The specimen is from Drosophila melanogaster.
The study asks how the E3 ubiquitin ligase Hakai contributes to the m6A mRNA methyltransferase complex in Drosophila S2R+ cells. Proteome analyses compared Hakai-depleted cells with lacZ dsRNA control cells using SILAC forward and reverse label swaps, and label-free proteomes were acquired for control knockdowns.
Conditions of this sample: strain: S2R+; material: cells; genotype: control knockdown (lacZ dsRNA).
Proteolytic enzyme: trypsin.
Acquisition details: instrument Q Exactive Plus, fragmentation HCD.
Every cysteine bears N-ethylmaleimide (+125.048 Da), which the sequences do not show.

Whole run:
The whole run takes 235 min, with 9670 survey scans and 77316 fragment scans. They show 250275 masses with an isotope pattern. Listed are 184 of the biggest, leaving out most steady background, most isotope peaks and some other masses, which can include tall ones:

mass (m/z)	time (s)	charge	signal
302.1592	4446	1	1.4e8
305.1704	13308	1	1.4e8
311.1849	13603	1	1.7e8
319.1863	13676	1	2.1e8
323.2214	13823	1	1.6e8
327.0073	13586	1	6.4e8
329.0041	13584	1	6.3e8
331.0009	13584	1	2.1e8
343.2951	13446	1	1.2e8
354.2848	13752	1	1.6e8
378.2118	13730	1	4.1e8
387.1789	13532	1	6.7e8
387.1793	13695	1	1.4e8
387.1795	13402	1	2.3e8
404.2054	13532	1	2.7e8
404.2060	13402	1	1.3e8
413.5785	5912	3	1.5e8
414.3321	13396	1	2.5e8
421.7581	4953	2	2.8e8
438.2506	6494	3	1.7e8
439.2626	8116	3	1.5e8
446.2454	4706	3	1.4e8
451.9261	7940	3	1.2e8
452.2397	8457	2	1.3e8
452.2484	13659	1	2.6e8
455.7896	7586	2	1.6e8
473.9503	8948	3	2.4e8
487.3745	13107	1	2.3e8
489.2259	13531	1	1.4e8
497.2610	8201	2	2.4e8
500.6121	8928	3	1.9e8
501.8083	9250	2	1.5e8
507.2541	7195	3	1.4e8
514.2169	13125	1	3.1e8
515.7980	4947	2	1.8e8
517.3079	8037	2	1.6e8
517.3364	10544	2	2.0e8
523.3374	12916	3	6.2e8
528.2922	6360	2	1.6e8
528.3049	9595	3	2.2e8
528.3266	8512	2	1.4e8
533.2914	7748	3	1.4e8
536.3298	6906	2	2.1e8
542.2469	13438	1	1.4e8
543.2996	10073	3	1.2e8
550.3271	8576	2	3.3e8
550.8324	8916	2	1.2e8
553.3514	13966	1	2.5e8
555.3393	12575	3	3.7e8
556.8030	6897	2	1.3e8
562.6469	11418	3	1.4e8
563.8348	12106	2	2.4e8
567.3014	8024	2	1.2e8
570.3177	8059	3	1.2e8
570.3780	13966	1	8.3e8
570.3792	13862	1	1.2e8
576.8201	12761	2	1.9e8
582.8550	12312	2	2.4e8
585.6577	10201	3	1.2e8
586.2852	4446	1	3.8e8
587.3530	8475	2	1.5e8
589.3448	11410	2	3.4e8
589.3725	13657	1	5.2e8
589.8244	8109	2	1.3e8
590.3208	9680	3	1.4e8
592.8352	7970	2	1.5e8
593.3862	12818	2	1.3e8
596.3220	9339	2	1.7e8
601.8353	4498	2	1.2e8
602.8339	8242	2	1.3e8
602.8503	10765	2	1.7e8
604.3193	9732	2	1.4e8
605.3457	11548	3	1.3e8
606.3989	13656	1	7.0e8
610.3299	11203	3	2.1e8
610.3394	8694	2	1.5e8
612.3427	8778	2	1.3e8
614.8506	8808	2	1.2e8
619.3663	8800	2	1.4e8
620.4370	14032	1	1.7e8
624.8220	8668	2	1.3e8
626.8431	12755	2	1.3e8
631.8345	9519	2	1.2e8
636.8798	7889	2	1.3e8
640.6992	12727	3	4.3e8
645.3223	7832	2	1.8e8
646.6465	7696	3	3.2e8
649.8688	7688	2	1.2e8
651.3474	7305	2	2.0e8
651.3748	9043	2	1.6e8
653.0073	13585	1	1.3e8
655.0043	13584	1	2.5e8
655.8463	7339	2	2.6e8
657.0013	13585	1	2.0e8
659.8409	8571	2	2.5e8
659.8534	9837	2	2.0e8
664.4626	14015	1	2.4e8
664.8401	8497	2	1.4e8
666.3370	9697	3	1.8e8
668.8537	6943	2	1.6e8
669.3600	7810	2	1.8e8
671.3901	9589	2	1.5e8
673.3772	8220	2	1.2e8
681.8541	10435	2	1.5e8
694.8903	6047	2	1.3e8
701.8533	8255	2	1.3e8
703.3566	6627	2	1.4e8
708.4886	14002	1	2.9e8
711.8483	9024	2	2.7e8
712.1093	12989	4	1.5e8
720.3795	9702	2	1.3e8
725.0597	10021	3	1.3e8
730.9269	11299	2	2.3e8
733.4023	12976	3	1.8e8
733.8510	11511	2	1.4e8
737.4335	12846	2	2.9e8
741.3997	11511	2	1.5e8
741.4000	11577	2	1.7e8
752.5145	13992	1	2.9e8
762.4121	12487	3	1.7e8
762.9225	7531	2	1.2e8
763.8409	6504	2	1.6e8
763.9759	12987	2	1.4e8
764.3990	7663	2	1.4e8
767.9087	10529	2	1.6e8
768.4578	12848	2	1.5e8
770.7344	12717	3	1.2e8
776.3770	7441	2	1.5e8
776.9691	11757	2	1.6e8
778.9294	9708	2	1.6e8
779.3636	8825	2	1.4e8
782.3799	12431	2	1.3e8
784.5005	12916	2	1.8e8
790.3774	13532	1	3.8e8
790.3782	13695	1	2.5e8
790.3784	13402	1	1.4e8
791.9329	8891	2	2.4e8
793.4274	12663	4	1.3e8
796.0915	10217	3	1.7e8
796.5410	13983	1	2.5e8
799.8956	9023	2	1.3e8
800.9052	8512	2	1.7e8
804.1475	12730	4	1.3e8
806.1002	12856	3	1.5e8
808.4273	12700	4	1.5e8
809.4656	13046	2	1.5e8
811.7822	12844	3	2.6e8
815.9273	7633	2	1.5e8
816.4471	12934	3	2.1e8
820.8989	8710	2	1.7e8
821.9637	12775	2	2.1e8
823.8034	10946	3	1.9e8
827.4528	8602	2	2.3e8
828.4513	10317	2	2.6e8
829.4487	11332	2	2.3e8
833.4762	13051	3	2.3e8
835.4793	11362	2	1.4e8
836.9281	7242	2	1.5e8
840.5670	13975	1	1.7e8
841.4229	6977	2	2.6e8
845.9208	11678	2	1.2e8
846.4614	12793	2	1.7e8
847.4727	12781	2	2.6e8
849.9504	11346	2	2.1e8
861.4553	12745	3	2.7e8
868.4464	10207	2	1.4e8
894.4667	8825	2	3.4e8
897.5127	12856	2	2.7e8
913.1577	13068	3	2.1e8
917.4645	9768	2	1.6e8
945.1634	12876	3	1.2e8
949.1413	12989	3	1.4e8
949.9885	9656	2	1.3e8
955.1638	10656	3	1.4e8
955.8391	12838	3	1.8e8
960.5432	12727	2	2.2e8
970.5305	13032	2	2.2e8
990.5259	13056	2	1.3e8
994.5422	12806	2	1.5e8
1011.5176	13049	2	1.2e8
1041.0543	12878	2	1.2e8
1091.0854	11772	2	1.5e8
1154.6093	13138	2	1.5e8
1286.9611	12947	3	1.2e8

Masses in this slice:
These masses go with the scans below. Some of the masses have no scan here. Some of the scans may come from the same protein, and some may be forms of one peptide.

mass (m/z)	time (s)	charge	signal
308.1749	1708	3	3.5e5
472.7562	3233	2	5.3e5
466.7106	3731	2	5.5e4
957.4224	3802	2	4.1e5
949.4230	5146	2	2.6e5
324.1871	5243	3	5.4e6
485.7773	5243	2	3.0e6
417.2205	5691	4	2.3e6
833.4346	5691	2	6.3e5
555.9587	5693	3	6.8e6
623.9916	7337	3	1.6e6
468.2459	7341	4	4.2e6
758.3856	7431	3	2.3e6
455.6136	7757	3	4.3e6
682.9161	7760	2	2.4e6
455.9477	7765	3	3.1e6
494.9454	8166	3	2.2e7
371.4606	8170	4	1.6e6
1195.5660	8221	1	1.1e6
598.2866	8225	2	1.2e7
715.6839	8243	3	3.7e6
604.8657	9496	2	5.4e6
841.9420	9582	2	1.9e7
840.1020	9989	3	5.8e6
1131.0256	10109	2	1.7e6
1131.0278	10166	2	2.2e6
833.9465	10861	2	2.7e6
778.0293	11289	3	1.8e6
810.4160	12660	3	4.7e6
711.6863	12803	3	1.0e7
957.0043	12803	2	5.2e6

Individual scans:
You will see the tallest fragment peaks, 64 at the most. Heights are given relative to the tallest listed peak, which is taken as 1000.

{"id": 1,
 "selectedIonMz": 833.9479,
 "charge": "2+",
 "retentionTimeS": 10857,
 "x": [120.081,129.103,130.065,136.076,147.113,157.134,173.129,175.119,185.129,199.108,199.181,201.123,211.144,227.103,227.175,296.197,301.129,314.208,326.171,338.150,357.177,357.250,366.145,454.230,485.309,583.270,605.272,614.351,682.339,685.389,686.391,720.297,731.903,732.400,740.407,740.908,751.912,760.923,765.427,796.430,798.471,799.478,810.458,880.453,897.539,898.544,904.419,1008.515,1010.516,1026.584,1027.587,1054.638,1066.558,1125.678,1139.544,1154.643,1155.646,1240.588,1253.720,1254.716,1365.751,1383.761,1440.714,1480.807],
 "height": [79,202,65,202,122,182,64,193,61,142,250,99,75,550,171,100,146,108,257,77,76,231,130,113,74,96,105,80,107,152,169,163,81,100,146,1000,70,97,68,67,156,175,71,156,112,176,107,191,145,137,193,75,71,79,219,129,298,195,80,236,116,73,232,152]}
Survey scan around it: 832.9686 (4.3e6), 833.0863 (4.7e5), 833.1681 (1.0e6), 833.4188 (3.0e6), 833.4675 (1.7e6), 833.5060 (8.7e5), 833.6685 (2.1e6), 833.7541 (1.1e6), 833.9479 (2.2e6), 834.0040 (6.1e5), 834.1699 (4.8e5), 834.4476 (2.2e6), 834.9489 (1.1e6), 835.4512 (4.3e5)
Peak annotations: 136.076: imm(Y); 175.119: y(1); 199.181: a(2); 227.175: b(2); 296.197: b(3)-H2O; 314.208: b(3); 765.427: y(6); 880.453: y(7); 1008.515: y(8); 1139.544: y(9); 1440.714: y(12)
Proposed sequence: LISLTMQDNSYLLR (0.99)
Protein: DNA polymerase alpha catalytic subunit (PolA1, P26019)
Probably mixed in: ALPEVQEVLAEQPLK/2 at m/z 832.47, with 147.113: y(1); 185.129: b(2); 357.250: y(3); 485.309: y(4); 614.351: y(5); 685.389: y(6); 798.471: y(7); 897.539: y(8); 1026.584: y(9); 1154.643: y(10)

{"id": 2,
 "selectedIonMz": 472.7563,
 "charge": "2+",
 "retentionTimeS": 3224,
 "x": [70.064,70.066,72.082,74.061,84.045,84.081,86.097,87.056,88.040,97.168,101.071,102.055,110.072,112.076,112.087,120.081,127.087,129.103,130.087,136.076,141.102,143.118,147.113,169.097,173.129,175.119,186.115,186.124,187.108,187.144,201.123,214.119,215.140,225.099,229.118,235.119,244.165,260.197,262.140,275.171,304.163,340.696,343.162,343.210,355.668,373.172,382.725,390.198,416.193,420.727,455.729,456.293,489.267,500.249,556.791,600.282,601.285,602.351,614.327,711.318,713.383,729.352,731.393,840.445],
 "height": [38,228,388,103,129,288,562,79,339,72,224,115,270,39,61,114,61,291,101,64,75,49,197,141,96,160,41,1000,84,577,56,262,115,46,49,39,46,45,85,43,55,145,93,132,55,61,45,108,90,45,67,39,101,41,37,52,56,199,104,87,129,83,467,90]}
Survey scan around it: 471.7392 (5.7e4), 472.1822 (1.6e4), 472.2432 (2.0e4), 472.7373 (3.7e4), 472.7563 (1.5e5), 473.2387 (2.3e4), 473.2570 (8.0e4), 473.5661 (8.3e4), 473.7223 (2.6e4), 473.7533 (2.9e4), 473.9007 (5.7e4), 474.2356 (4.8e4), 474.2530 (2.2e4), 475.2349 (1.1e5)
Peak annotations: 72.082: imm(V); 84.045: imm(E-H2O); 84.081: imm(K-NH3); 86.097: imm(L/I); 87.056: a(1); 88.040: imm(D); 101.071: imm(Q); 102.055: imm(E); 129.103: y(1)-H2O; 130.087: y(1)-NH3; 147.113: y(1); 186.124: a(2); 201.123: VE-CO internal; 214.119: b(2); 229.118: VE internal; 262.140: y(2); 343.162: b(3); 373.172: y(3)-NH3; 390.198: y(3); 489.267: y(4); 602.351: y(5); 713.383: y(6)-H2O; 731.393: y(6)
Proposed sequence: NVELVQDK (0.99)
Protein: DNA polymerase alpha catalytic subunit (PolA1, P26019)

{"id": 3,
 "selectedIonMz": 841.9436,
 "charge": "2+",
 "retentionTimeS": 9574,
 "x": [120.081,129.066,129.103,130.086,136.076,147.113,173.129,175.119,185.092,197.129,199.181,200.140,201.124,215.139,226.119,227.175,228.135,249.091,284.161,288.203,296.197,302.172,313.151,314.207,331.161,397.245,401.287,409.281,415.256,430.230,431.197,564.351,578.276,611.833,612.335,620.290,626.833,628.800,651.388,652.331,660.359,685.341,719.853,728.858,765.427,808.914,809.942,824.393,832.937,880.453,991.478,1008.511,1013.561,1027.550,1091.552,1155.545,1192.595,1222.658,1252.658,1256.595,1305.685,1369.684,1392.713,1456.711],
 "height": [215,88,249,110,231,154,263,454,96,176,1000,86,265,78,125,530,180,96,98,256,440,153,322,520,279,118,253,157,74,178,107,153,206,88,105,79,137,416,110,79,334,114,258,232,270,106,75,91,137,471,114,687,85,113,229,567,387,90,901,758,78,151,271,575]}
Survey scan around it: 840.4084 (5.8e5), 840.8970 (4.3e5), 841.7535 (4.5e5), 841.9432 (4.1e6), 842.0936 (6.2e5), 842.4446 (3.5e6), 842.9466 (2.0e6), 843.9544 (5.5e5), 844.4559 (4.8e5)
Compared with scan 1, this peptide measures about 15.99 Da heavier. Recurring here: that scan's b(2), b(3), y(1), y(6), y(7) and y(8). Moved by the same mass: scan 1's y(9) to 1155.545, y(12) to 1456.711.
Peak annotations: 136.076: imm(Y); 173.129: IS-CO internal; 175.119: y(1); 197.129: LT-H2O internal; 199.181: a(2); 201.124: IS internal; 215.139: LT internal; 227.175: b(2); 249.091: TM(+15.99) internal; 284.161: SLT-H2O internal; 288.203: y(2); 296.197: b(3)-H2O; 302.172: SLT internal; 314.207: b(3); 401.287: y(3); 409.281: b(4)-H2O; 415.256: ISLT internal; 564.351: y(4); 578.276: y(9)++; 620.290: y(10)-NH3++; 628.800: y(10)++; 651.388: y(5); 685.341: y(11)++; 719.853: y(12)-H2O++; 728.858: y(12)++; 765.427: y(6); 809.942: precursor-CH4SO++; 832.937: precursor-H2O++; 880.453: y(7); 991.478: y(8)-NH3; 1008.511: y(8); 1091.552: y(9)-CH4SO; 1155.545: y(9); 1192.595: y(10)-CH4SO; 1256.595: y(10); 1305.685: y(11)-CH4SO; 1369.684: y(11); 1392.713: y(12)-CH4SO; 1456.711: y(12)
Proposed sequence: LISLTM(+15.99)QDNSYLLR (0.99)
Protein: DNA polymerase alpha catalytic subunit (PolA1, P26019)
Probably mixed in: TTQVPQYLVEAGFTK/2 at m/z 841.44, with 147.113: y(1); 331.161: b(3); 430.230: b(4); 652.331: y(6); 1027.550: y(9); 1252.658: y(11)

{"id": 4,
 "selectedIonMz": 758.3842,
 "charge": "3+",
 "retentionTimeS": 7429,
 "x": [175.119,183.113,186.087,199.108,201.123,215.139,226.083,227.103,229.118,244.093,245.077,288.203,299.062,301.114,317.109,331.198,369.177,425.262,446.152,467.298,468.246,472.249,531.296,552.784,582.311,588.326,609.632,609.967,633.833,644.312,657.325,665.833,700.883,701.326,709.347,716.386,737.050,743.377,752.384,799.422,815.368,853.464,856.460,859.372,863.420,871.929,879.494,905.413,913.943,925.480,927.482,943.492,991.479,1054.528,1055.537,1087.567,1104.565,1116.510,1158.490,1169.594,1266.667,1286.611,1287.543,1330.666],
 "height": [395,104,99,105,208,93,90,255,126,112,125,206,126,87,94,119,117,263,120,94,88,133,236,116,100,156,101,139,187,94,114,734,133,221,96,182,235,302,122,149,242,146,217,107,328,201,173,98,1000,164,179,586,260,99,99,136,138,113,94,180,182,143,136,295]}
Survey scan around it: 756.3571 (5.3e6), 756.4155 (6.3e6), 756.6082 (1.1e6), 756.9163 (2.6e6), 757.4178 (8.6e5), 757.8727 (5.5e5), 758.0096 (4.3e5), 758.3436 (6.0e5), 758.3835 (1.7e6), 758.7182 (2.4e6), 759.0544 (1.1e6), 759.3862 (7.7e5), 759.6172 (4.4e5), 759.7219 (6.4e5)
Peak annotations: 175.119: y(1); 183.113: LS-H2O internal; 199.108: PE-CO internal; 201.123: LS internal; 227.103: PE internal; 229.118: DL internal; 288.203: y(2); 425.262: y(3); 467.298: b(5)-CH4SO; 468.246: PELQ internal; 472.249: b(9)++; 531.296: b(5); 552.784: y(8)++; 588.326: y(4); 633.833: y(10)-CH4SO++; 657.325: y(10)-NH3++; 665.833: y(10)++; 709.347: y(11)++; 716.386: y(5); 737.050: precursor-CH4SO+++; 743.377: b(7); 752.384: precursor-H2O+++; 799.422: y(6)-CH4SO; 856.460: b(8); 863.420: y(6); 871.929: y(14)++; 879.494: b(9)-CH4SO; 925.480: b(9)-H2O; 927.482: y(7)-CH4SO; 943.492: b(9); 991.479: y(7); 1104.565: y(8); 1169.594: b(11); 1266.667: y(10)-CH4SO; 1330.666: y(10)
Proposed sequence: KLM(+15.99)AAPDLSPELQM(+15.99)QYHIR (0.99)
Protein: DNA polymerase alpha catalytic subunit (PolA1, P26019)

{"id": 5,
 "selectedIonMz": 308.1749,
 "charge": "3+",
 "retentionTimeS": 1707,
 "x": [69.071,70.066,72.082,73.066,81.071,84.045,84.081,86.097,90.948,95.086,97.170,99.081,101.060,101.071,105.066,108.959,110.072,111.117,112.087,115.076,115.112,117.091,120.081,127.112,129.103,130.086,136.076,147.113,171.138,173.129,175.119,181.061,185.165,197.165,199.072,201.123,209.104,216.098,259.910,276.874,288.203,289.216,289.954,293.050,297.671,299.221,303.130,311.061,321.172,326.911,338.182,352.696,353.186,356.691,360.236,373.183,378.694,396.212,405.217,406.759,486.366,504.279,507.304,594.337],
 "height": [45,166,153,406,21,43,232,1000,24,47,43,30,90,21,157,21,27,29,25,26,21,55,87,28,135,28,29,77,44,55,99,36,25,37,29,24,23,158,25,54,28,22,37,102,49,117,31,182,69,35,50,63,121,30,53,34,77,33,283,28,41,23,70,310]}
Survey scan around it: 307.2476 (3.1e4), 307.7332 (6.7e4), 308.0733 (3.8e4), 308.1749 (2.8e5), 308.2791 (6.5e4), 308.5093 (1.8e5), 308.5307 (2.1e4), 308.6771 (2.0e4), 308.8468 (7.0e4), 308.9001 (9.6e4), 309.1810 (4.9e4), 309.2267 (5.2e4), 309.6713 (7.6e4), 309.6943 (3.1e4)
Peak annotations: 84.045: imm(Q-NH3); 84.081: imm(K-NH3); 86.097: imm(L/I); 101.071: imm(Q); 112.087: imm(R-NH3); 120.081: imm(F); 173.129: a(2); 175.119: y(1); 201.123: b(2); 216.098: SQ internal; 297.671: y(5)++; 303.130: SQS internal; 352.696: y(6)-H2O++; 353.186: y(6)-NH3++; 360.236: y(3); 396.212: y(7)-H2O++; 405.217: y(7)++; 507.304: y(4); 594.337: y(5)
Proposed sequence: LSQSFGKR (0.75); alternatively ISQRYQK (0.25)
Different peptides fit this precursor.
Protein: DNA polymerase alpha catalytic subunit (PolA1, P26019), if the peptide is right

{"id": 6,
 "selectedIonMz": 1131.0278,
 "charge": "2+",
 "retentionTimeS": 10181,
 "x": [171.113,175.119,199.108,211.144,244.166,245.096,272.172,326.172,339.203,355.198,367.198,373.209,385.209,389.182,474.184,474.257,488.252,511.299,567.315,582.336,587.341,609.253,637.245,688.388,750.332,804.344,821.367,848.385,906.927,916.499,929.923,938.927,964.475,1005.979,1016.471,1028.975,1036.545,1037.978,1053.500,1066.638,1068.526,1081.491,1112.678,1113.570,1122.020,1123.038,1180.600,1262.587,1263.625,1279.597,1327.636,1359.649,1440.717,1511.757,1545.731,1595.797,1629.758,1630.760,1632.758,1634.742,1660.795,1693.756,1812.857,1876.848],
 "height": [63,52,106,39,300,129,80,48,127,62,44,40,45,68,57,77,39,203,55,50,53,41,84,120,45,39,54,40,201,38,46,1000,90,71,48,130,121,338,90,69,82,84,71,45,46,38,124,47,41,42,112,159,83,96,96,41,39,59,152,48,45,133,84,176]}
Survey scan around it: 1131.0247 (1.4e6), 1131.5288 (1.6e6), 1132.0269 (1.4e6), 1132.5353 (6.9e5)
Peak annotations: 171.113: PT-CO internal; 199.108: PT internal; 244.166: y(2); 245.096: PM(+15.99) internal; 355.198: y(3)-H2O; 367.198: b(4)-H2O; 373.209: y(3); 385.209: b(4); 474.257: y(4); 587.341: y(5); 688.388: y(6); 906.927: y(15)-CH4SO++; 916.499: y(8); 929.923: y(15)-H2O++; 938.927: y(15)++; 1005.979: y(17)-CH4SO++; 1028.975: y(17)-H2O++; 1037.978: y(17)++; 1081.491: y(18)++; 1113.570: y(10)-H2O; 1122.020: precursor-H2O++; 1359.649: y(11); 1545.731: y(12); 1632.758: y(13); 1812.857: y(15)-CH4SO; 1876.848: y(15)
Proposed sequence: VSPTPM(+15.99)SWCNTEVTLTEPK (0.99)
Protein: DNA polymerase alpha catalytic subunit (PolA1, P26019)

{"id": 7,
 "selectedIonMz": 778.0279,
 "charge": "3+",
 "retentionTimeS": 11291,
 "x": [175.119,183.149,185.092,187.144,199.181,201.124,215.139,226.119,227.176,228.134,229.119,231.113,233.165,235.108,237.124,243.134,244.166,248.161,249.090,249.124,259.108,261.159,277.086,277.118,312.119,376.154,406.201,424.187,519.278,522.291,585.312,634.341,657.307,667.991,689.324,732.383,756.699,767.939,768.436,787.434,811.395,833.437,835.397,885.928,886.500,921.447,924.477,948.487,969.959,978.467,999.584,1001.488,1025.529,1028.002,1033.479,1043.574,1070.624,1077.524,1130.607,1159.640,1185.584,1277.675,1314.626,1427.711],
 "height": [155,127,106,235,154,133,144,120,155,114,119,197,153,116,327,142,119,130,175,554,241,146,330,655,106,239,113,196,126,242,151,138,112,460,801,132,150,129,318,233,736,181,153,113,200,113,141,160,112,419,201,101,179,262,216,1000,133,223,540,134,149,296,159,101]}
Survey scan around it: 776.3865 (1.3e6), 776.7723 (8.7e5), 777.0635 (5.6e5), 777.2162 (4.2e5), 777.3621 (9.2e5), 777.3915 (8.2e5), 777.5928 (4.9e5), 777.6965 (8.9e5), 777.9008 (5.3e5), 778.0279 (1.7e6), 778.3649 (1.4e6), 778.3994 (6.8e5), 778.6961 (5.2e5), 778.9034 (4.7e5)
Peak annotations: 248.161: y(2); 249.090: a(2); 277.086: b(2); 376.154: b(3); 634.341: y(6); 885.928: y(15)++; 921.447: y(16)++; 969.959: y(17)-NH3++; 978.467: y(17)++; 1028.002: y(18)++; 1185.584: y(10); 1314.626: y(11); 1427.711: y(12)
Proposed sequence: M(+15.99)EVNADDLLEMYEKGESITK via the M+1 peak (0.90)
Protein: DNA polymerase alpha catalytic subunit (PolA1, P26019)

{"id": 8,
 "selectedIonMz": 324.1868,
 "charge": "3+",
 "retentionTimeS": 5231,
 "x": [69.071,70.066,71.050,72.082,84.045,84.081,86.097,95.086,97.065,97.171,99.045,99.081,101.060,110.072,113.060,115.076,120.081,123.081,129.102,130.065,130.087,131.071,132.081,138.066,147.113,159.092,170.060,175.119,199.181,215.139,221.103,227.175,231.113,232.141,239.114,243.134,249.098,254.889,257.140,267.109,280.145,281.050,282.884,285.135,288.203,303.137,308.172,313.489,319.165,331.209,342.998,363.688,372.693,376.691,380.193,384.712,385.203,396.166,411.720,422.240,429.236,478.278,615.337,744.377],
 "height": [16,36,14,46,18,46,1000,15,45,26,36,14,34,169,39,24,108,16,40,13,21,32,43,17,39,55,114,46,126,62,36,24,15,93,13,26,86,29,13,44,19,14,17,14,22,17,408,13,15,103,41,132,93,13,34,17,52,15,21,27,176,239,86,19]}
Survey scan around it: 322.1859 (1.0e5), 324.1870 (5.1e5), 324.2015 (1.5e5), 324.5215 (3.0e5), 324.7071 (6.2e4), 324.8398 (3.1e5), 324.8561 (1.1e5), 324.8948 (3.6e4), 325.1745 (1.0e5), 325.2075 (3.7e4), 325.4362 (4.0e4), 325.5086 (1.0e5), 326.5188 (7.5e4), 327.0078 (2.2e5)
Peak annotations: 72.082: imm(V); 84.045: imm(E-H2O); 86.097: imm(L/I); 110.072: imm(H); 120.081: imm(F); 175.119: y(1); 199.181: a(2); 215.139: LE-CO internal; 227.175: b(2); 232.141: y(2); 239.114: EH-CO internal; 243.134: LE internal; 249.098: EH-H2O internal; 257.140: HF-CO internal; 267.109: EH internal; 285.135: HF internal; 308.172: y(5)++; 331.209: y(3); 363.688: y(6)-H2O++; 372.693: y(6)++; 380.193: LEH internal; 429.236: y(7)++; 478.278: y(4); 615.337: y(5); 744.377: y(6)
Proposed sequence: LLEHFVGR (0.99)
Protein: DNA polymerase alpha catalytic subunit (PolA1, P26019)

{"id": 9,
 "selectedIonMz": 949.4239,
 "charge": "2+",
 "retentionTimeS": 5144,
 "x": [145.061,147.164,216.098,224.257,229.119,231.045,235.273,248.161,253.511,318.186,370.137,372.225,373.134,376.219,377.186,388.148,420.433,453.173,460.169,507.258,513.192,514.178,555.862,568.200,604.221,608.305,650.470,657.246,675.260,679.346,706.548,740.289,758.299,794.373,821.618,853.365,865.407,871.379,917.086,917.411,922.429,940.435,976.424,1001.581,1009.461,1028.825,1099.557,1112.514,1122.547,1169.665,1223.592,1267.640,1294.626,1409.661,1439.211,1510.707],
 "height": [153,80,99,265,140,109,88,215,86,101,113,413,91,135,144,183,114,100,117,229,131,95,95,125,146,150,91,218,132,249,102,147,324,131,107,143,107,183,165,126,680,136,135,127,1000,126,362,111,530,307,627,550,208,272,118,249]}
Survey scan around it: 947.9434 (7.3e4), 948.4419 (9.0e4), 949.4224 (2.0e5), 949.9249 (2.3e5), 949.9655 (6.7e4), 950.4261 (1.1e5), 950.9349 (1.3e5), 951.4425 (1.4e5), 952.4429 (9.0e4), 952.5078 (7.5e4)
Peak annotations: 145.061: b(2); 216.098: b(3); 248.161: y(2); 370.137: b(5)-H2O; 376.219: y(3); 388.148: b(5); 507.258: y(4); 604.221: b(7); 608.305: y(5); 657.246: b(8)-H2O; 675.260: b(8); 679.346: y(6); 758.299: b(9)-H2O; 794.373: y(7); 865.407: y(8); 871.379: b(10)-H2O; 922.429: y(9); 976.424: b(11); 1009.461: y(10); 1122.547: y(11); 1223.592: y(12); 1294.626: y(13); 1409.661: y(14); 1510.707: y(15)
Proposed sequence: SGAGDTDATLSGADATMQTK (0.99)
Protein: DNA polymerase alpha catalytic subunit (PolA1, P26019)

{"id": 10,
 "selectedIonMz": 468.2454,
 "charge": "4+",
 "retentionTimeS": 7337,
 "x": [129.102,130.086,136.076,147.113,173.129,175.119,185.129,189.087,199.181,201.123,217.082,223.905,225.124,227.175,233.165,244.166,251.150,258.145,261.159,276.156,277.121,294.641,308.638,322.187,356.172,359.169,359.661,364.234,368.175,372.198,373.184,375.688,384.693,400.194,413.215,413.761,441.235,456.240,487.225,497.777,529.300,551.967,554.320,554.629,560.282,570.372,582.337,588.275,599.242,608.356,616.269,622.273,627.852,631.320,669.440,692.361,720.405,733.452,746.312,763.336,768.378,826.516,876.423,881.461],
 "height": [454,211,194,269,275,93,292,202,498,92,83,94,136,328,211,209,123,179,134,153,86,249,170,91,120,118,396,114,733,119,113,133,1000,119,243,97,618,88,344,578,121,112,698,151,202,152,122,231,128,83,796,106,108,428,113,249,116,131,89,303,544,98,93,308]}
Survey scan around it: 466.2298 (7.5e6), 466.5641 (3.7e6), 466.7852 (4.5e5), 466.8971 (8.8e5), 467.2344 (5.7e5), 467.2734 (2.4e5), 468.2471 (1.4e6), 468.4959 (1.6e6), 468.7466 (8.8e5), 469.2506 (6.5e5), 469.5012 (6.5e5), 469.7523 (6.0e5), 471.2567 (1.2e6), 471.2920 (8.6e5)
Peak annotations: 129.102: y(1)-H2O; 130.086: y(1)-NH3; 147.113: y(1); 189.087: a(2); 199.181: LL-CO internal; 217.082: b(2); 227.175: LL internal; 233.165: FL-CO internal; 251.150: LH internal; 258.145: y(2)-H2O; 261.159: FL internal; 276.156: y(2); 277.121: EF internal; 308.638: b(5)++; 322.187: LHA internal; 356.172: HAF internal; 364.234: LLH internal; 373.184: b(3); 375.688: y(6)-H2O++; 384.693: y(6)++; 400.194: ERN internal; 413.215: y(3); 441.235: y(7)++; 487.225: b(4); 497.777: y(8)++; 551.967: y(13)+++; 554.320: y(9)++; 560.282: y(4); 588.275: a(5); 599.242: b(5)-NH3; 616.269: b(5); 627.852: y(10)++; 631.320: y(5); 746.312: b(6)-NH3; 763.336: b(6); 768.378: y(6); 876.423: b(7); 881.461: y(7)
Proposed sequence: SERNEFLLLHAFHEK (0.99)
Protein: DNA polymerase alpha catalytic subunit (PolA1, P26019)

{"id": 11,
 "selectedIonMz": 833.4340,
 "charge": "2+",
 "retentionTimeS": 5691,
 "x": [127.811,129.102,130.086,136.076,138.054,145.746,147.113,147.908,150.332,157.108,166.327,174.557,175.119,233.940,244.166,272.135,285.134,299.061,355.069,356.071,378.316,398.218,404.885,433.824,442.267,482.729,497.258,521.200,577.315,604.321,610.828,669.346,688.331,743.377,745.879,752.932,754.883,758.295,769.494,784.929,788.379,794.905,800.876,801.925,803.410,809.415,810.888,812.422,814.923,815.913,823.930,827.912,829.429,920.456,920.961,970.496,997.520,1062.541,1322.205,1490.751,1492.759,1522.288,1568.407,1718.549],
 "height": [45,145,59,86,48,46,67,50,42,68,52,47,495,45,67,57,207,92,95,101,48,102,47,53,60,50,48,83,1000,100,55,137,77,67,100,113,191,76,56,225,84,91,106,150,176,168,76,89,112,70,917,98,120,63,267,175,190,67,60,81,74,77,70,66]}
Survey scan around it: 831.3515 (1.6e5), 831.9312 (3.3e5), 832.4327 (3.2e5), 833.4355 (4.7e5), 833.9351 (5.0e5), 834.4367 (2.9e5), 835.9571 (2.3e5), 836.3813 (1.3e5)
Peak annotations: 157.108: y(1)-H2O; 175.119: y(1); 272.135: y(2)-NH3; 285.134: b(2); 398.218: b(3); 577.315: y(10)++; 604.321: y(5); 669.346: b(5); 829.429: y(7); 997.520: y(9); 1062.541: b(9)
Proposed sequence: FHIDRPAPQPAFNR (0.99)
Protein: DNA polymerase alpha catalytic subunit (PolA1, P26019)

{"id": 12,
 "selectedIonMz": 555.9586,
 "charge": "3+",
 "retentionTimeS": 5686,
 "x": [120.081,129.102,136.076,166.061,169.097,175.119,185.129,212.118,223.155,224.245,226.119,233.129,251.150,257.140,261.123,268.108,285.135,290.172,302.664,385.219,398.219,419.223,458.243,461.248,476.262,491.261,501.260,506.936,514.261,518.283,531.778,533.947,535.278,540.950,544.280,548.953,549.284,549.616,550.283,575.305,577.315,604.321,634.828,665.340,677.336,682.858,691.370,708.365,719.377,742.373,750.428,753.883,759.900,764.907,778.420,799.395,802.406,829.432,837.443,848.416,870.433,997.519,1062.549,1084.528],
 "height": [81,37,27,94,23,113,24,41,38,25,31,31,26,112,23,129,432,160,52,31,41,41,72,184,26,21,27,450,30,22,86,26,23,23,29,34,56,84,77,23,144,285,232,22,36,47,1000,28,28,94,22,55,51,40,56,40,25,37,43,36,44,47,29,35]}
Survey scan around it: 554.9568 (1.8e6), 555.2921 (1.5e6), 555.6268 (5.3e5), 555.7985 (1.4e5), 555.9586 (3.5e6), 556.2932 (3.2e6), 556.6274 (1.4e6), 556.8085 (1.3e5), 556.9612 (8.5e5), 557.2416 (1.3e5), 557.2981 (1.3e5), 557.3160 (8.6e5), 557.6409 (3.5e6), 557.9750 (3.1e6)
Same neutral mass as scan 11, in a different charge state and at about the same time. Shared peaks include scan 11's b(2), b(3), b(9), y(1), y(5), y(7), y(9) and y(10)++.
Peak annotations: 120.081: imm(F); 169.097: PA internal; 175.119: y(1); 223.155: HI-CO internal; 226.119: PQ internal; 251.150: HI internal; 257.140: a(2); 285.135: b(2); 302.664: y(5)++; 385.219: IDR internal; 398.219: b(3); 419.223: b(7)++; 461.248: y(12)+++; 491.261: PAPQP internal; 506.936: y(13)+++; 531.778: b(9)++; 550.283: precursor-NH3+++; 577.315: y(10)++; 604.321: y(5); 634.828: y(11)++; 682.858: y(12)-NH3++; 691.370: y(12)++; 759.900: y(13)++; 829.432: y(7); 837.443: b(7); 997.519: y(9); 1062.549: b(9)
Proposed sequence: FHIDRPAPQPAFNR (0.99)
Protein: DNA polymerase alpha catalytic subunit (PolA1, P26019)

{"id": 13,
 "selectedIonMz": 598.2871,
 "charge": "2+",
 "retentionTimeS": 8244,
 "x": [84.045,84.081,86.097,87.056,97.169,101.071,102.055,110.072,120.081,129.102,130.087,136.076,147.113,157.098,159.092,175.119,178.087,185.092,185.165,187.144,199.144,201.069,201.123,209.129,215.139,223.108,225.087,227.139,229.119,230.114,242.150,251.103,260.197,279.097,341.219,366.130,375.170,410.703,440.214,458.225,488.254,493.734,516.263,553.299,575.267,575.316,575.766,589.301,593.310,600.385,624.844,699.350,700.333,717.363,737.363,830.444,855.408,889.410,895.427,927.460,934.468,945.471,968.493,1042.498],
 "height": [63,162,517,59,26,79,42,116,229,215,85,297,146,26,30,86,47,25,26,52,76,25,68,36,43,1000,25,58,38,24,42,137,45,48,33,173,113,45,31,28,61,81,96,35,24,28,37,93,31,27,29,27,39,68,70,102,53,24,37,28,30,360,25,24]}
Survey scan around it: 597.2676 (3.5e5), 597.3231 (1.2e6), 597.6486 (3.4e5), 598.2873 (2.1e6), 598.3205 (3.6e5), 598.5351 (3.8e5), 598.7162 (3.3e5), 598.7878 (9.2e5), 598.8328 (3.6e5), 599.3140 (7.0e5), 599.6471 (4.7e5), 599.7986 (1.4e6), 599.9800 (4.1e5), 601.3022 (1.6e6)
Peak annotations: 84.045: imm(Q-NH3); 84.081: imm(K-NH3); 86.097: imm(L/I); 101.071: imm(Q); 129.102: y(1)-H2O; 130.087: y(1)-NH3; 136.076: imm(Y); 147.113: y(1); 187.144: TL-CO internal; 201.123: DL-CO internal; 215.139: TL internal; 223.108: a(2); 229.119: DL internal; 230.114: QT internal; 242.150: LQ internal; 251.103: b(2); 279.097: YD internal; 366.130: b(3); 375.170: y(2); 458.225: DLQT internal; 488.254: y(3); 589.301: y(4); 699.350: y(5)-H2O; 700.333: y(5)-NH3; 717.363: y(5); 830.444: y(6); 927.460: y(7)-H2O; 945.471: y(7)
Proposed sequence: SYDLQTLCK (0.99)
Protein: DNA polymerase alpha catalytic subunit (PolA1, P26019)

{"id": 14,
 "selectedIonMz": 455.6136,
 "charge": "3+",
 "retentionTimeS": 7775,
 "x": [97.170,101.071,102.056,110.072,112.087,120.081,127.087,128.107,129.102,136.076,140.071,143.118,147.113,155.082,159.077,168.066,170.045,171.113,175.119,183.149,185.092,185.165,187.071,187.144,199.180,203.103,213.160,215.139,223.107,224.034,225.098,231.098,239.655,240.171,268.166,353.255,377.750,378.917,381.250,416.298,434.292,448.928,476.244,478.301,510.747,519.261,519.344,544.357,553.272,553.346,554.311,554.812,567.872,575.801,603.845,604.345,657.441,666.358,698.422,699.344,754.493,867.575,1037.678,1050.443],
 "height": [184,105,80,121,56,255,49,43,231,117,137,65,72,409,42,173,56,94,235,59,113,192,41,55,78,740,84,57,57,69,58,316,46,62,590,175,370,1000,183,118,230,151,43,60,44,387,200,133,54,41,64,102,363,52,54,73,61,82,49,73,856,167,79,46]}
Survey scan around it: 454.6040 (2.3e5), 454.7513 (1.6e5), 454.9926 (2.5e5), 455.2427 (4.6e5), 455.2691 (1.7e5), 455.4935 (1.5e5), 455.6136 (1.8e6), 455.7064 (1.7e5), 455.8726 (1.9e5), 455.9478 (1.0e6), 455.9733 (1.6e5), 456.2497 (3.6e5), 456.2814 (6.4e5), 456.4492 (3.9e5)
Peak annotations: 101.071: imm(Q); 102.056: imm(E); 112.087: imm(R-NH3); 175.119: y(1); 203.103: a(2); 231.098: b(2); 268.166: PGI internal; 377.750: y(6)++; 378.917: y(10)+++; 381.250: PGIL internal; 416.298: y(3); 434.292: y(7)++; 478.301: PGILP internal; 519.344: y(9)++; 544.357: y(4); 567.872: y(10)++; 657.441: y(5); 754.493: y(6); 867.575: y(7); 1037.678: y(9)
Proposed sequence: TEPGILPLQLKR (0.99)
Protein: DNA polymerase alpha catalytic subunit (PolA1, P26019)

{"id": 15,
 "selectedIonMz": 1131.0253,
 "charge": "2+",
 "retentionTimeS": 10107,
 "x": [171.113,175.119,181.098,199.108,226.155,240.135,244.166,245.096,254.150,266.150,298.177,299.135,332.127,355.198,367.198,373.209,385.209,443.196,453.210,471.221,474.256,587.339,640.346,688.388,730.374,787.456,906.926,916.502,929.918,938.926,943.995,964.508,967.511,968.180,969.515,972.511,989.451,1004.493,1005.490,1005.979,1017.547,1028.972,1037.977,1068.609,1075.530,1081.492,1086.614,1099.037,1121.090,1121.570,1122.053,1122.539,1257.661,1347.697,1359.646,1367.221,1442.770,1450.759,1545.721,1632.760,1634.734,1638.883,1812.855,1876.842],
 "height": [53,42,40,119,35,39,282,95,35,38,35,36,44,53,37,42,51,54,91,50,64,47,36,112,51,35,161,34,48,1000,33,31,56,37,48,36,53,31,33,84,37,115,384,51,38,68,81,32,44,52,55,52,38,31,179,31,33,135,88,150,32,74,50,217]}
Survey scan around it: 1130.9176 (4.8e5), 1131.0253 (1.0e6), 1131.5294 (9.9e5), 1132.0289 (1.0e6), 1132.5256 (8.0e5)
Same precursor as scan 6. Recurring here: scan 6's y(8), y(11), y(12), y(13), y(15), y(15)++, y(17)++ and y(18)++.
Peak annotations: 171.113: PT-CO internal; 181.098: PT-H2O internal; 199.108: PT internal; 226.155: y(2)-H2O; 244.166: y(2); 245.096: PM(+15.99) internal; 266.150: b(3)-H2O; 332.127: PM(+15.99)S internal; 355.198: y(3)-H2O; 367.198: b(4)-H2O; 373.209: y(3); 385.209: b(4); 443.196: PTPM(+15.99) internal; 474.256: y(4); 587.339: y(5); 688.388: y(6); 787.456: y(7); 906.926: y(15)-CH4SO++; 916.502: y(8); 929.918: y(15)-H2O++; 938.926: y(15)++; 989.451: y(16)++; 1005.979: y(17)-CH4SO++; 1017.547: y(9); 1028.972: y(17)-H2O++; 1037.977: y(17)++; 1081.492: y(18)++; 1359.646: y(11); 1545.721: y(12); 1632.760: y(13); 1812.855: y(15)-CH4SO; 1876.842: y(15)
Proposed sequence: VSPTPM(+15.99)SWCNTEVTLTEPK (0.99)
Protein: DNA polymerase alpha catalytic subunit (PolA1, P26019)

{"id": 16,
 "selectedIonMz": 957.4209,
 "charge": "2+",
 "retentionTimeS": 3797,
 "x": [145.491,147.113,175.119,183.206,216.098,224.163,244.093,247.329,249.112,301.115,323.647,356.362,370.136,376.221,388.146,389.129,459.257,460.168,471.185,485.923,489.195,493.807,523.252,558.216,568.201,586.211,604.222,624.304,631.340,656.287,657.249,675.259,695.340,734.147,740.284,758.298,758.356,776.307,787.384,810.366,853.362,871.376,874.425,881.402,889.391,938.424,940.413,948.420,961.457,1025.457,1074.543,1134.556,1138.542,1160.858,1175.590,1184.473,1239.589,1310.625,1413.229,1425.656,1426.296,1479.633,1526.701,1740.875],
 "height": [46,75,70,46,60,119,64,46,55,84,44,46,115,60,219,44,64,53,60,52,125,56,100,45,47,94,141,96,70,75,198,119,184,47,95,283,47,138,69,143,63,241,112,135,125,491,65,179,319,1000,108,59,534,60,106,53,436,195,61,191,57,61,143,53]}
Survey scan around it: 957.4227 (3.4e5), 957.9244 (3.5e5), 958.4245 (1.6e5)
Against scan 9, the neutral mass is about 15.99 Da heavier. Recurring here: that scan's b(3), b(5), b(7), b(8) and y(3). Shifted by that mass: that scan's y(4) to 523.252, y(5) to 624.304, y(6) to 695.340, y(7) to 810.366, y(8) to 881.402.
Peak annotations: 147.113: y(1); 216.098: b(3); 244.093: AGD internal; 301.115: GAGD internal; 370.136: b(5)-H2O; 376.221: y(3); 388.146: b(5); 389.129: GDTD internal; 459.257: y(4)-CH4SO; 471.185: b(6)-H2O; 489.195: b(6); 523.252: y(4); 586.211: b(7)-H2O; 604.222: b(7); 624.304: y(5); 631.340: y(6)-CH4SO; 657.249: b(8)-H2O; 675.259: b(8); 695.340: y(6); 758.298: b(9)-H2O; 776.307: b(9); 810.366: y(7); 871.376: b(10)-H2O; 874.425: y(9)-CH4SO; 881.402: y(8); 889.391: b(10); 938.424: y(9); 948.420: precursor-H2O++; 961.457: y(10)-CH4SO; 1025.457: y(10); 1074.543: y(11)-CH4SO; 1138.542: y(11); 1175.590: y(12)-CH4SO; 1239.589: y(12); 1310.625: y(13); 1425.656: y(14); 1526.701: y(15)
Proposed sequence: SGAGDTDATLSGADATM(+15.99)QTK (0.99)
Protein: DNA polymerase alpha catalytic subunit (PolA1, P26019)

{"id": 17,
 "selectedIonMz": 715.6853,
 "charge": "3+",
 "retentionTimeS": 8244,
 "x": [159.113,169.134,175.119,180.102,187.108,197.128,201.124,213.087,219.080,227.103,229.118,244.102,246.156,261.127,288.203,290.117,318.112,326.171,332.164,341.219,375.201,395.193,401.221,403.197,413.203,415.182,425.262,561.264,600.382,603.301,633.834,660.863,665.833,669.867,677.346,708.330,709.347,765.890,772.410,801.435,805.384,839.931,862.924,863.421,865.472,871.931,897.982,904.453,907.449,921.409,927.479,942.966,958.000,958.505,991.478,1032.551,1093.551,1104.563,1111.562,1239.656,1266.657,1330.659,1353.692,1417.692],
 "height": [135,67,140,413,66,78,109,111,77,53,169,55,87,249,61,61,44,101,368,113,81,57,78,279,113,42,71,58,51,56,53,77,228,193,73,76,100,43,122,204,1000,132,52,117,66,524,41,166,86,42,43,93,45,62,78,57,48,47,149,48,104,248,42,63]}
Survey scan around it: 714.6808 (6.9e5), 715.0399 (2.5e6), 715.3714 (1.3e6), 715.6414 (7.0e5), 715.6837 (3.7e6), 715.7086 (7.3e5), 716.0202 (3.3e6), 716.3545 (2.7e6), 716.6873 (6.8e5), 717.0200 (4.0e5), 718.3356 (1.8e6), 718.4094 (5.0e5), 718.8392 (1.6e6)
Compared with scan 4, the neutral mass is about 128.10 Da lighter. Shared peaks include that scan's y(3), y(6), y(7), y(8), y(10), y(10)++, y(11)++ and y(14)++. Shifted by that mass: that scan's b(5) to 403.197 (b(4) here).
Peak annotations: 175.119: y(1); 197.128: b(2)-CH4SO; 261.127: b(2); 288.203: y(2); 290.117: M(+15.99)AA internal; 326.171: PDL internal; 332.164: b(3); 403.197: b(4); 413.203: PDLS internal; 425.262: y(3); 633.834: y(10)-CH4SO++; 665.833: y(10)++; 677.346: y(11)-CH4SO++; 709.347: y(11)++; 765.890: y(12)++; 839.931: y(14)-CH4SO++; 862.924: y(14)-H2O++; 863.421: y(6); 871.931: y(14)++; 907.449: y(15)++; 927.479: y(7)-CH4SO; 942.966: y(16)++; 991.478: y(7); 1104.563: y(8); 1266.657: y(10)-CH4SO; 1330.659: y(10); 1353.692: y(11)-CH4SO; 1417.692: y(11)
Proposed sequence: LM(+15.99)AAPDLSPELQM(+15.99)QYHIR (0.99)
Protein: DNA polymerase alpha catalytic subunit (PolA1, P26019)

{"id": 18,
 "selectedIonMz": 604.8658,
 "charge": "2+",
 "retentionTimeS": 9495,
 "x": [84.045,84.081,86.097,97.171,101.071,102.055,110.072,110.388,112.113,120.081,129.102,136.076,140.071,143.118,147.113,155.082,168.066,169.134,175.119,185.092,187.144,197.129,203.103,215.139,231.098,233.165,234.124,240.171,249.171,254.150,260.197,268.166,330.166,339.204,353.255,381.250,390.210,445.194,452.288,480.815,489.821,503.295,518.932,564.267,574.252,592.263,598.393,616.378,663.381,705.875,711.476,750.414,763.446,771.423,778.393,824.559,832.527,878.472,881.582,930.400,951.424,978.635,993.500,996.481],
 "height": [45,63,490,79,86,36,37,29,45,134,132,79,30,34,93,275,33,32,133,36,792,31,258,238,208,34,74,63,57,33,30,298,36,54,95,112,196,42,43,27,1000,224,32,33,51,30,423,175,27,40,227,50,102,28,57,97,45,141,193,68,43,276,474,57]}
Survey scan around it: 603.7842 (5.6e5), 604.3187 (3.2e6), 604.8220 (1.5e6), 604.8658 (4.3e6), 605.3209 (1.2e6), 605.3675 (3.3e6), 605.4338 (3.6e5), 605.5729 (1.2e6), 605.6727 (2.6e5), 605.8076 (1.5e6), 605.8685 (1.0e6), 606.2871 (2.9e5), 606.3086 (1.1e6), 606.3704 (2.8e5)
Against scan 14, this peptide measures about 156.10 Da lighter. Shared peaks include that scan's b(2). Shifted by that mass, divided by the ion's charge: scan 14's y(3) to 260.197 (y(2) here), y(6) to 598.393 (y(5) here), y(7) to 711.476 (y(6) here), y(9) to 881.582 (y(8) here), y(10)++ to 489.821 (y(9)++ here).
Peak annotations: 84.045: imm(E-H2O); 84.081: imm(K-NH3); 86.097: imm(L/I); 101.071: imm(Q); 102.055: imm(E); 129.102: y(1)-H2O; 147.113: y(1); 203.103: a(2); 231.098: b(2); 260.197: y(2); 268.166: PGI internal; 339.204: PLQ internal; 381.250: PGIL internal; 452.288: LPLQ internal; 489.821: y(9)++; 598.393: y(5); 711.476: y(6); 824.559: y(7); 881.582: y(8); 978.635: y(9)
Proposed sequence: TEPGILPLQLK (0.99)
Protein: DNA polymerase alpha catalytic subunit (PolA1, P26019)
Probably mixed in: TLDDFILGSAR/2 at m/z 604.32, with 175.119: y(1); 215.139: b(2); 330.166: b(3); 390.210: y(4); 445.194: b(4); 503.295: y(5); 592.263: b(5); 616.378: y(6); 763.446: y(7); 878.472: y(8); 993.500: y(9)

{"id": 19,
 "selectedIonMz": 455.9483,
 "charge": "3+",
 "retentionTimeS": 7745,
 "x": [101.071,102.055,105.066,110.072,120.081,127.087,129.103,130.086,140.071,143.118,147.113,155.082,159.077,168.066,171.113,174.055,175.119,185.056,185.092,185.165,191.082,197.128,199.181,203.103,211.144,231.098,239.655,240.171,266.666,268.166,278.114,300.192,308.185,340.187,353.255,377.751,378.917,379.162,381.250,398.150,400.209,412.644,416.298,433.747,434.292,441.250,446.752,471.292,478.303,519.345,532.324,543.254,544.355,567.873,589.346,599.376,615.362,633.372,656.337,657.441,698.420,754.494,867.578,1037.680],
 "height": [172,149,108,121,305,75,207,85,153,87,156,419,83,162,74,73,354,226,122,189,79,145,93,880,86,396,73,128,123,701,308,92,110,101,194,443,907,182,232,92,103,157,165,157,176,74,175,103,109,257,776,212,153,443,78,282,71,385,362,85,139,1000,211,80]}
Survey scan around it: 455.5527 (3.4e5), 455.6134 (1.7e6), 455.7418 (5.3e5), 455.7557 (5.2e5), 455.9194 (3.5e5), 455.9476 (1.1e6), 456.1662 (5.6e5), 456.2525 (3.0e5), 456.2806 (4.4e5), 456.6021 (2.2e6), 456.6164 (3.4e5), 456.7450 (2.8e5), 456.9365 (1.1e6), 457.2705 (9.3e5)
Peak annotations: 101.071: imm(Q); 102.055: imm(E); 175.119: y(1); 203.103: a(2); 231.098: b(2); 268.166: PGI internal; 377.751: y(6)++; 378.917: y(10)+++; 381.250: PGIL internal; 416.298: y(3); 434.292: y(7)++; 478.303: PGILP internal; 519.345: y(9)++; 544.355: y(4); 567.873: y(10)++; 657.441: y(5); 754.494: y(6); 867.578: y(7); 1037.680: y(9)
Proposed sequence: TEPGILPLQLKR via the M+1 peak (0.99)
Protein: DNA polymerase alpha catalytic subunit (PolA1, P26019)

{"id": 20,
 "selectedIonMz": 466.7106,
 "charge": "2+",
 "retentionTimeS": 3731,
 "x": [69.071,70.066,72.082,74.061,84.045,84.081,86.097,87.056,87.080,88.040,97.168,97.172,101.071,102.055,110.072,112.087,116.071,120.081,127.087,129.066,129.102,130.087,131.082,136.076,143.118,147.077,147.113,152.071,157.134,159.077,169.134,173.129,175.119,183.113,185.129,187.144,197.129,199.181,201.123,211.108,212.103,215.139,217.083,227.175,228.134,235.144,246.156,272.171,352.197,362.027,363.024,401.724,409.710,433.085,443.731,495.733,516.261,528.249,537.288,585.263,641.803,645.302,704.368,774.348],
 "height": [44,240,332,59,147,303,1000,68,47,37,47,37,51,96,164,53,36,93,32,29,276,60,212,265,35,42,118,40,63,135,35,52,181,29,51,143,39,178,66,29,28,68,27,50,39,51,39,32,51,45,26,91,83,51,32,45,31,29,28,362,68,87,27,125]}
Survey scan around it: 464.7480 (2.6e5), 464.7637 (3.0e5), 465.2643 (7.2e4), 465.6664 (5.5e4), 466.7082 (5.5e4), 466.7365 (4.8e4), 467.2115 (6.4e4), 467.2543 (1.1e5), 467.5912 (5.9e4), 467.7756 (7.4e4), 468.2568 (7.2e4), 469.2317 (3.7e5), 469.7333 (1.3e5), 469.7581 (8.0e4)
Peak annotations: 84.045: imm(E-H2O); 86.097: imm(L/I); 102.055: imm(E); 112.087: imm(R-NH3); 131.082: a(2); 159.077: b(2); 175.119: y(1); 516.261: y(3); 645.302: y(4); 774.348: y(5)
Proposed sequence: SAEECIR (0.50)
Protein: DNA polymerase alpha catalytic subunit (PolA1, P26019), if the peptide is right

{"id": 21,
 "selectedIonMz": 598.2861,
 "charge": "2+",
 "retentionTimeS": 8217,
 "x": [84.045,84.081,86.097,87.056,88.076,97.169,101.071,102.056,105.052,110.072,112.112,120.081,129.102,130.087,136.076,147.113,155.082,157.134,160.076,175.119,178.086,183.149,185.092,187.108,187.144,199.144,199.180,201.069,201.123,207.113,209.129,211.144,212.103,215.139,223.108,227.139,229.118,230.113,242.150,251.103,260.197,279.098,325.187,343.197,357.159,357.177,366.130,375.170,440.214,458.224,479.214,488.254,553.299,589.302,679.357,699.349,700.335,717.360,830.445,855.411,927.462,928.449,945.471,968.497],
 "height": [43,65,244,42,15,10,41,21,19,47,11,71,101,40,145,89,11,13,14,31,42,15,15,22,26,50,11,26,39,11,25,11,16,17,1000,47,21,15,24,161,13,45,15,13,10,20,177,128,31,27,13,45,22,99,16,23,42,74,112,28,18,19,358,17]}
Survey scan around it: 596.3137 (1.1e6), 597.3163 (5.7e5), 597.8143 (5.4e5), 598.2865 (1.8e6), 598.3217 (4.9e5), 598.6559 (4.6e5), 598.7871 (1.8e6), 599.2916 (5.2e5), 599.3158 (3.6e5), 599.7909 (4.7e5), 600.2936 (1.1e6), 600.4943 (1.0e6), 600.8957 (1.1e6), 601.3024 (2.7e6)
The same precursor as scan 13 and at about the same time. Shared peaks include scan 13's b(3), y(1), y(2), y(3), y(4), y(5), y(6) and y(7).
Peak annotations: 84.045: imm(Q-NH3); 84.081: imm(K-NH3); 86.097: imm(L/I); 101.071: imm(Q); 129.102: y(1)-H2O; 130.087: y(1)-NH3; 136.076: imm(Y); 147.113: y(1); 187.144: TL-CO internal; 201.123: DL-CO internal; 212.103: QT-H2O internal; 215.139: TL internal; 223.108: a(2); 229.118: DL internal; 230.113: QT internal; 242.150: LQ internal; 251.103: b(2); 279.098: YD internal; 325.187: LQT-H2O internal; 343.197: LQT internal; 357.159: y(2)-H2O; 357.177: DLQ internal; 366.130: b(3); 375.170: y(2); 458.224: DLQT internal; 479.214: b(4); 488.254: y(3); 589.302: y(4); 699.349: y(5)-H2O; 700.335: y(5)-NH3; 717.360: y(5); 830.445: y(6); 927.462: y(7)-H2O; 928.449: y(7)-NH3; 945.471: y(7)
Proposed sequence: SYDLQTLCK (0.99)
Protein: DNA polymerase alpha catalytic subunit (PolA1, P26019)

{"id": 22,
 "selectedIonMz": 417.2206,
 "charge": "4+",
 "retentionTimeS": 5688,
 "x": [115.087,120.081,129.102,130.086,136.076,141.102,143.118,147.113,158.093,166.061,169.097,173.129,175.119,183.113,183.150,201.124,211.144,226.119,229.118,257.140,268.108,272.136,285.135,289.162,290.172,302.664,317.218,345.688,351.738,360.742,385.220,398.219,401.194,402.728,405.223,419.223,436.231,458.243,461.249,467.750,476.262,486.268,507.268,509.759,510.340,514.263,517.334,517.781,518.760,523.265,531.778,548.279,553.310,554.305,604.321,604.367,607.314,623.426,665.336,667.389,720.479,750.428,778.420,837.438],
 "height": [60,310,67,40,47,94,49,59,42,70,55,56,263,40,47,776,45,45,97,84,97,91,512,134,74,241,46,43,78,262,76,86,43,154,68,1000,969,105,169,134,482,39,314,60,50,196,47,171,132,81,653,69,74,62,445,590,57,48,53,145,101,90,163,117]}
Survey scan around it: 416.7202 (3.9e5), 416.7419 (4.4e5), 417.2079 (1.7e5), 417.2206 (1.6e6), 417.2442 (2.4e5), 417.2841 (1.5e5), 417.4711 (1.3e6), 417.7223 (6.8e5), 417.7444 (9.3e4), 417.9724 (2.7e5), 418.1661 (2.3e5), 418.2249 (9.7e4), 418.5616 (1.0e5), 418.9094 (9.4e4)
The same neutral mass as scan 11, at another charge and at about the same time. Shared peaks include that scan's b(2), b(3), y(1) and y(5).
Peak annotations: 120.081: imm(F); 141.102: PA-CO internal; 158.093: y(1)-NH3; 169.097: PA internal; 175.119: y(1); 201.124: ID-CO internal; 226.119: PQ internal; 229.118: ID internal; 257.140: a(2); 272.136: y(2)-NH3; 285.135: b(2); 289.162: y(2); 302.664: y(5)++; 385.220: IDR internal; 398.219: b(3); 419.223: b(7)++; 436.231: y(3); 461.249: y(12)+++; 467.750: b(8)++; 507.268: y(4); 523.265: b(9)-NH3++; 531.778: b(9)++; 604.321: y(5); 607.314: b(11)-NH3++; 837.438: b(7)
Proposed sequence: FHIDRPAPQPAFNR (0.99)
Protein: DNA polymerase alpha catalytic subunit (PolA1, P26019)

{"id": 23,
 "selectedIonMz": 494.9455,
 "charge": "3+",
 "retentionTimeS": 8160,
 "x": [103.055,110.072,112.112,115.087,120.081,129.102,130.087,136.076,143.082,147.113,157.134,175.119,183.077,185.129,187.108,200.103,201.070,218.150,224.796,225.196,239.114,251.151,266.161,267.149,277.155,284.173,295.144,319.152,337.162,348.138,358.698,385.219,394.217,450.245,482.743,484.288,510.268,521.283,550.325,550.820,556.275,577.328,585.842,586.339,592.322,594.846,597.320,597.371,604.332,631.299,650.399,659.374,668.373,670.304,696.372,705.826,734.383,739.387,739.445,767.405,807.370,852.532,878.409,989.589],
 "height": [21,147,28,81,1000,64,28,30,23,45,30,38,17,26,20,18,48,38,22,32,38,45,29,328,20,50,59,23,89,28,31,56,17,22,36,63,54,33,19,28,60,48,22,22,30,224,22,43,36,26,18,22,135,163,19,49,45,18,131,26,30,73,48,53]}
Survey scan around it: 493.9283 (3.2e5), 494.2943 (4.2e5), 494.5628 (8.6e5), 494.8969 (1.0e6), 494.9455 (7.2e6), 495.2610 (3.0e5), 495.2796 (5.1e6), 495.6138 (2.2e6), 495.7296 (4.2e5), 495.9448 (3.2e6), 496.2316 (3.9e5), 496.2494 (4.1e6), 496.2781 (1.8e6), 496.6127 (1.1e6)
Peak annotations: 110.072: imm(H); 115.087: AA-CO internal; 120.081: imm(F); 129.102: y(1)-H2O; 130.087: y(1)-NH3; 143.082: AA internal; 147.113: y(1); 157.134: LA-CO internal; 185.129: LA internal; 200.103: AQ internal; 239.114: TH internal; 251.151: HL internal; 266.161: y(2)-H2O; 267.149: a(2); 284.173: y(2); 295.144: b(2); 337.162: AQH internal; 385.219: y(3); 450.245: AQHL internal; 484.288: y(4); 550.325: y(10)-H2O++; 550.820: y(10)-NH3++; 585.842: y(11)-H2O++; 586.339: y(11)-NH3++; 594.846: y(11)++; 597.371: y(5); 631.299: b(5); 650.399: y(6)-H2O; 659.374: y(12)-H2O++; 668.373: y(12)++; 739.445: y(7); 852.532: y(8); 989.589: y(9)
Proposed sequence: FFAQHLAALVTHK (0.99)
Protein: DNA polymerase alpha catalytic subunit (PolA1, P26019)

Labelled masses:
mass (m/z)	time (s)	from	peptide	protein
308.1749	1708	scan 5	LSQSFGKR (uncertain)	PolA1, if the peptide is right
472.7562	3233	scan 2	NVELVQDK	PolA1
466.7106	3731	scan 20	SAEECIR (only a guess)	PolA1, if the peptide is right
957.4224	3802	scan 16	SGAGDTDATLSGADATM(+15.99)QTK	PolA1
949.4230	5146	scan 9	SGAGDTDATLSGADATMQTK	PolA1
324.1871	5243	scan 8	LLEHFVGR	PolA1
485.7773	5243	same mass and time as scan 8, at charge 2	LLEHFVGR	PolA1
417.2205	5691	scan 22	FHIDRPAPQPAFNR	PolA1
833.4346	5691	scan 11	FHIDRPAPQPAFNR	PolA1
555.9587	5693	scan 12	FHIDRPAPQPAFNR	PolA1
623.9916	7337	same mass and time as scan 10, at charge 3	SERNEFLLLHAFHEK	PolA1
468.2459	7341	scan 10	SERNEFLLLHAFHEK	PolA1
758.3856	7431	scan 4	KLM(+15.99)AAPDLSPELQM(+15.99)QYHIR	PolA1
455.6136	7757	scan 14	TEPGILPLQLKR	PolA1
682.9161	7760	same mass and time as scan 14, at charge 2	TEPGILPLQLKR	PolA1
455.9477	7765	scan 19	TEPGILPLQLKR via the M+1 peak	PolA1
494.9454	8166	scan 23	FFAQHLAALVTHK	PolA1
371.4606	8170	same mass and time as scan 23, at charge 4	FFAQHLAALVTHK	PolA1
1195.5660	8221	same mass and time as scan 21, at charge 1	SYDLQTLCK	PolA1
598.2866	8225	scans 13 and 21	SYDLQTLCK	PolA1
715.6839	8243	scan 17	LM(+15.99)AAPDLSPELQM(+15.99)QYHIR	PolA1
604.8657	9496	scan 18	TEPGILPLQLK	PolA1
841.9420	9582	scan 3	LISLTM(+15.99)QDNSYLLR	PolA1
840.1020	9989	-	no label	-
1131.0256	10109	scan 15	VSPTPM(+15.99)SWCNTEVTLTEPK	PolA1
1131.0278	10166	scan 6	VSPTPM(+15.99)SWCNTEVTLTEPK	PolA1
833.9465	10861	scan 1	LISLTMQDNSYLLR	PolA1
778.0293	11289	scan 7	M(+15.99)EVNADDLLEMYEKGESITK via the M+1 peak	PolA1
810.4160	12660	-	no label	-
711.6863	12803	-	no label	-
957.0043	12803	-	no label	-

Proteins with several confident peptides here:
- Scans 1, 2, 3, 4, 6, 7, 8, 9, 10, 11, 12, 13, 14, 15, 16, 17, 18, 19, 21, 22 and 23: 14 peptides of DNA polymerase alpha catalytic subunit (PolA1, P26019). These scans cover residues 526-552, 592-605, 700-707, 724-732, 743-776, 807-821, 835-854, 916-927, 937-955 and 977-989 of its 1488 residues. Scans 5 and 20 may belong here too.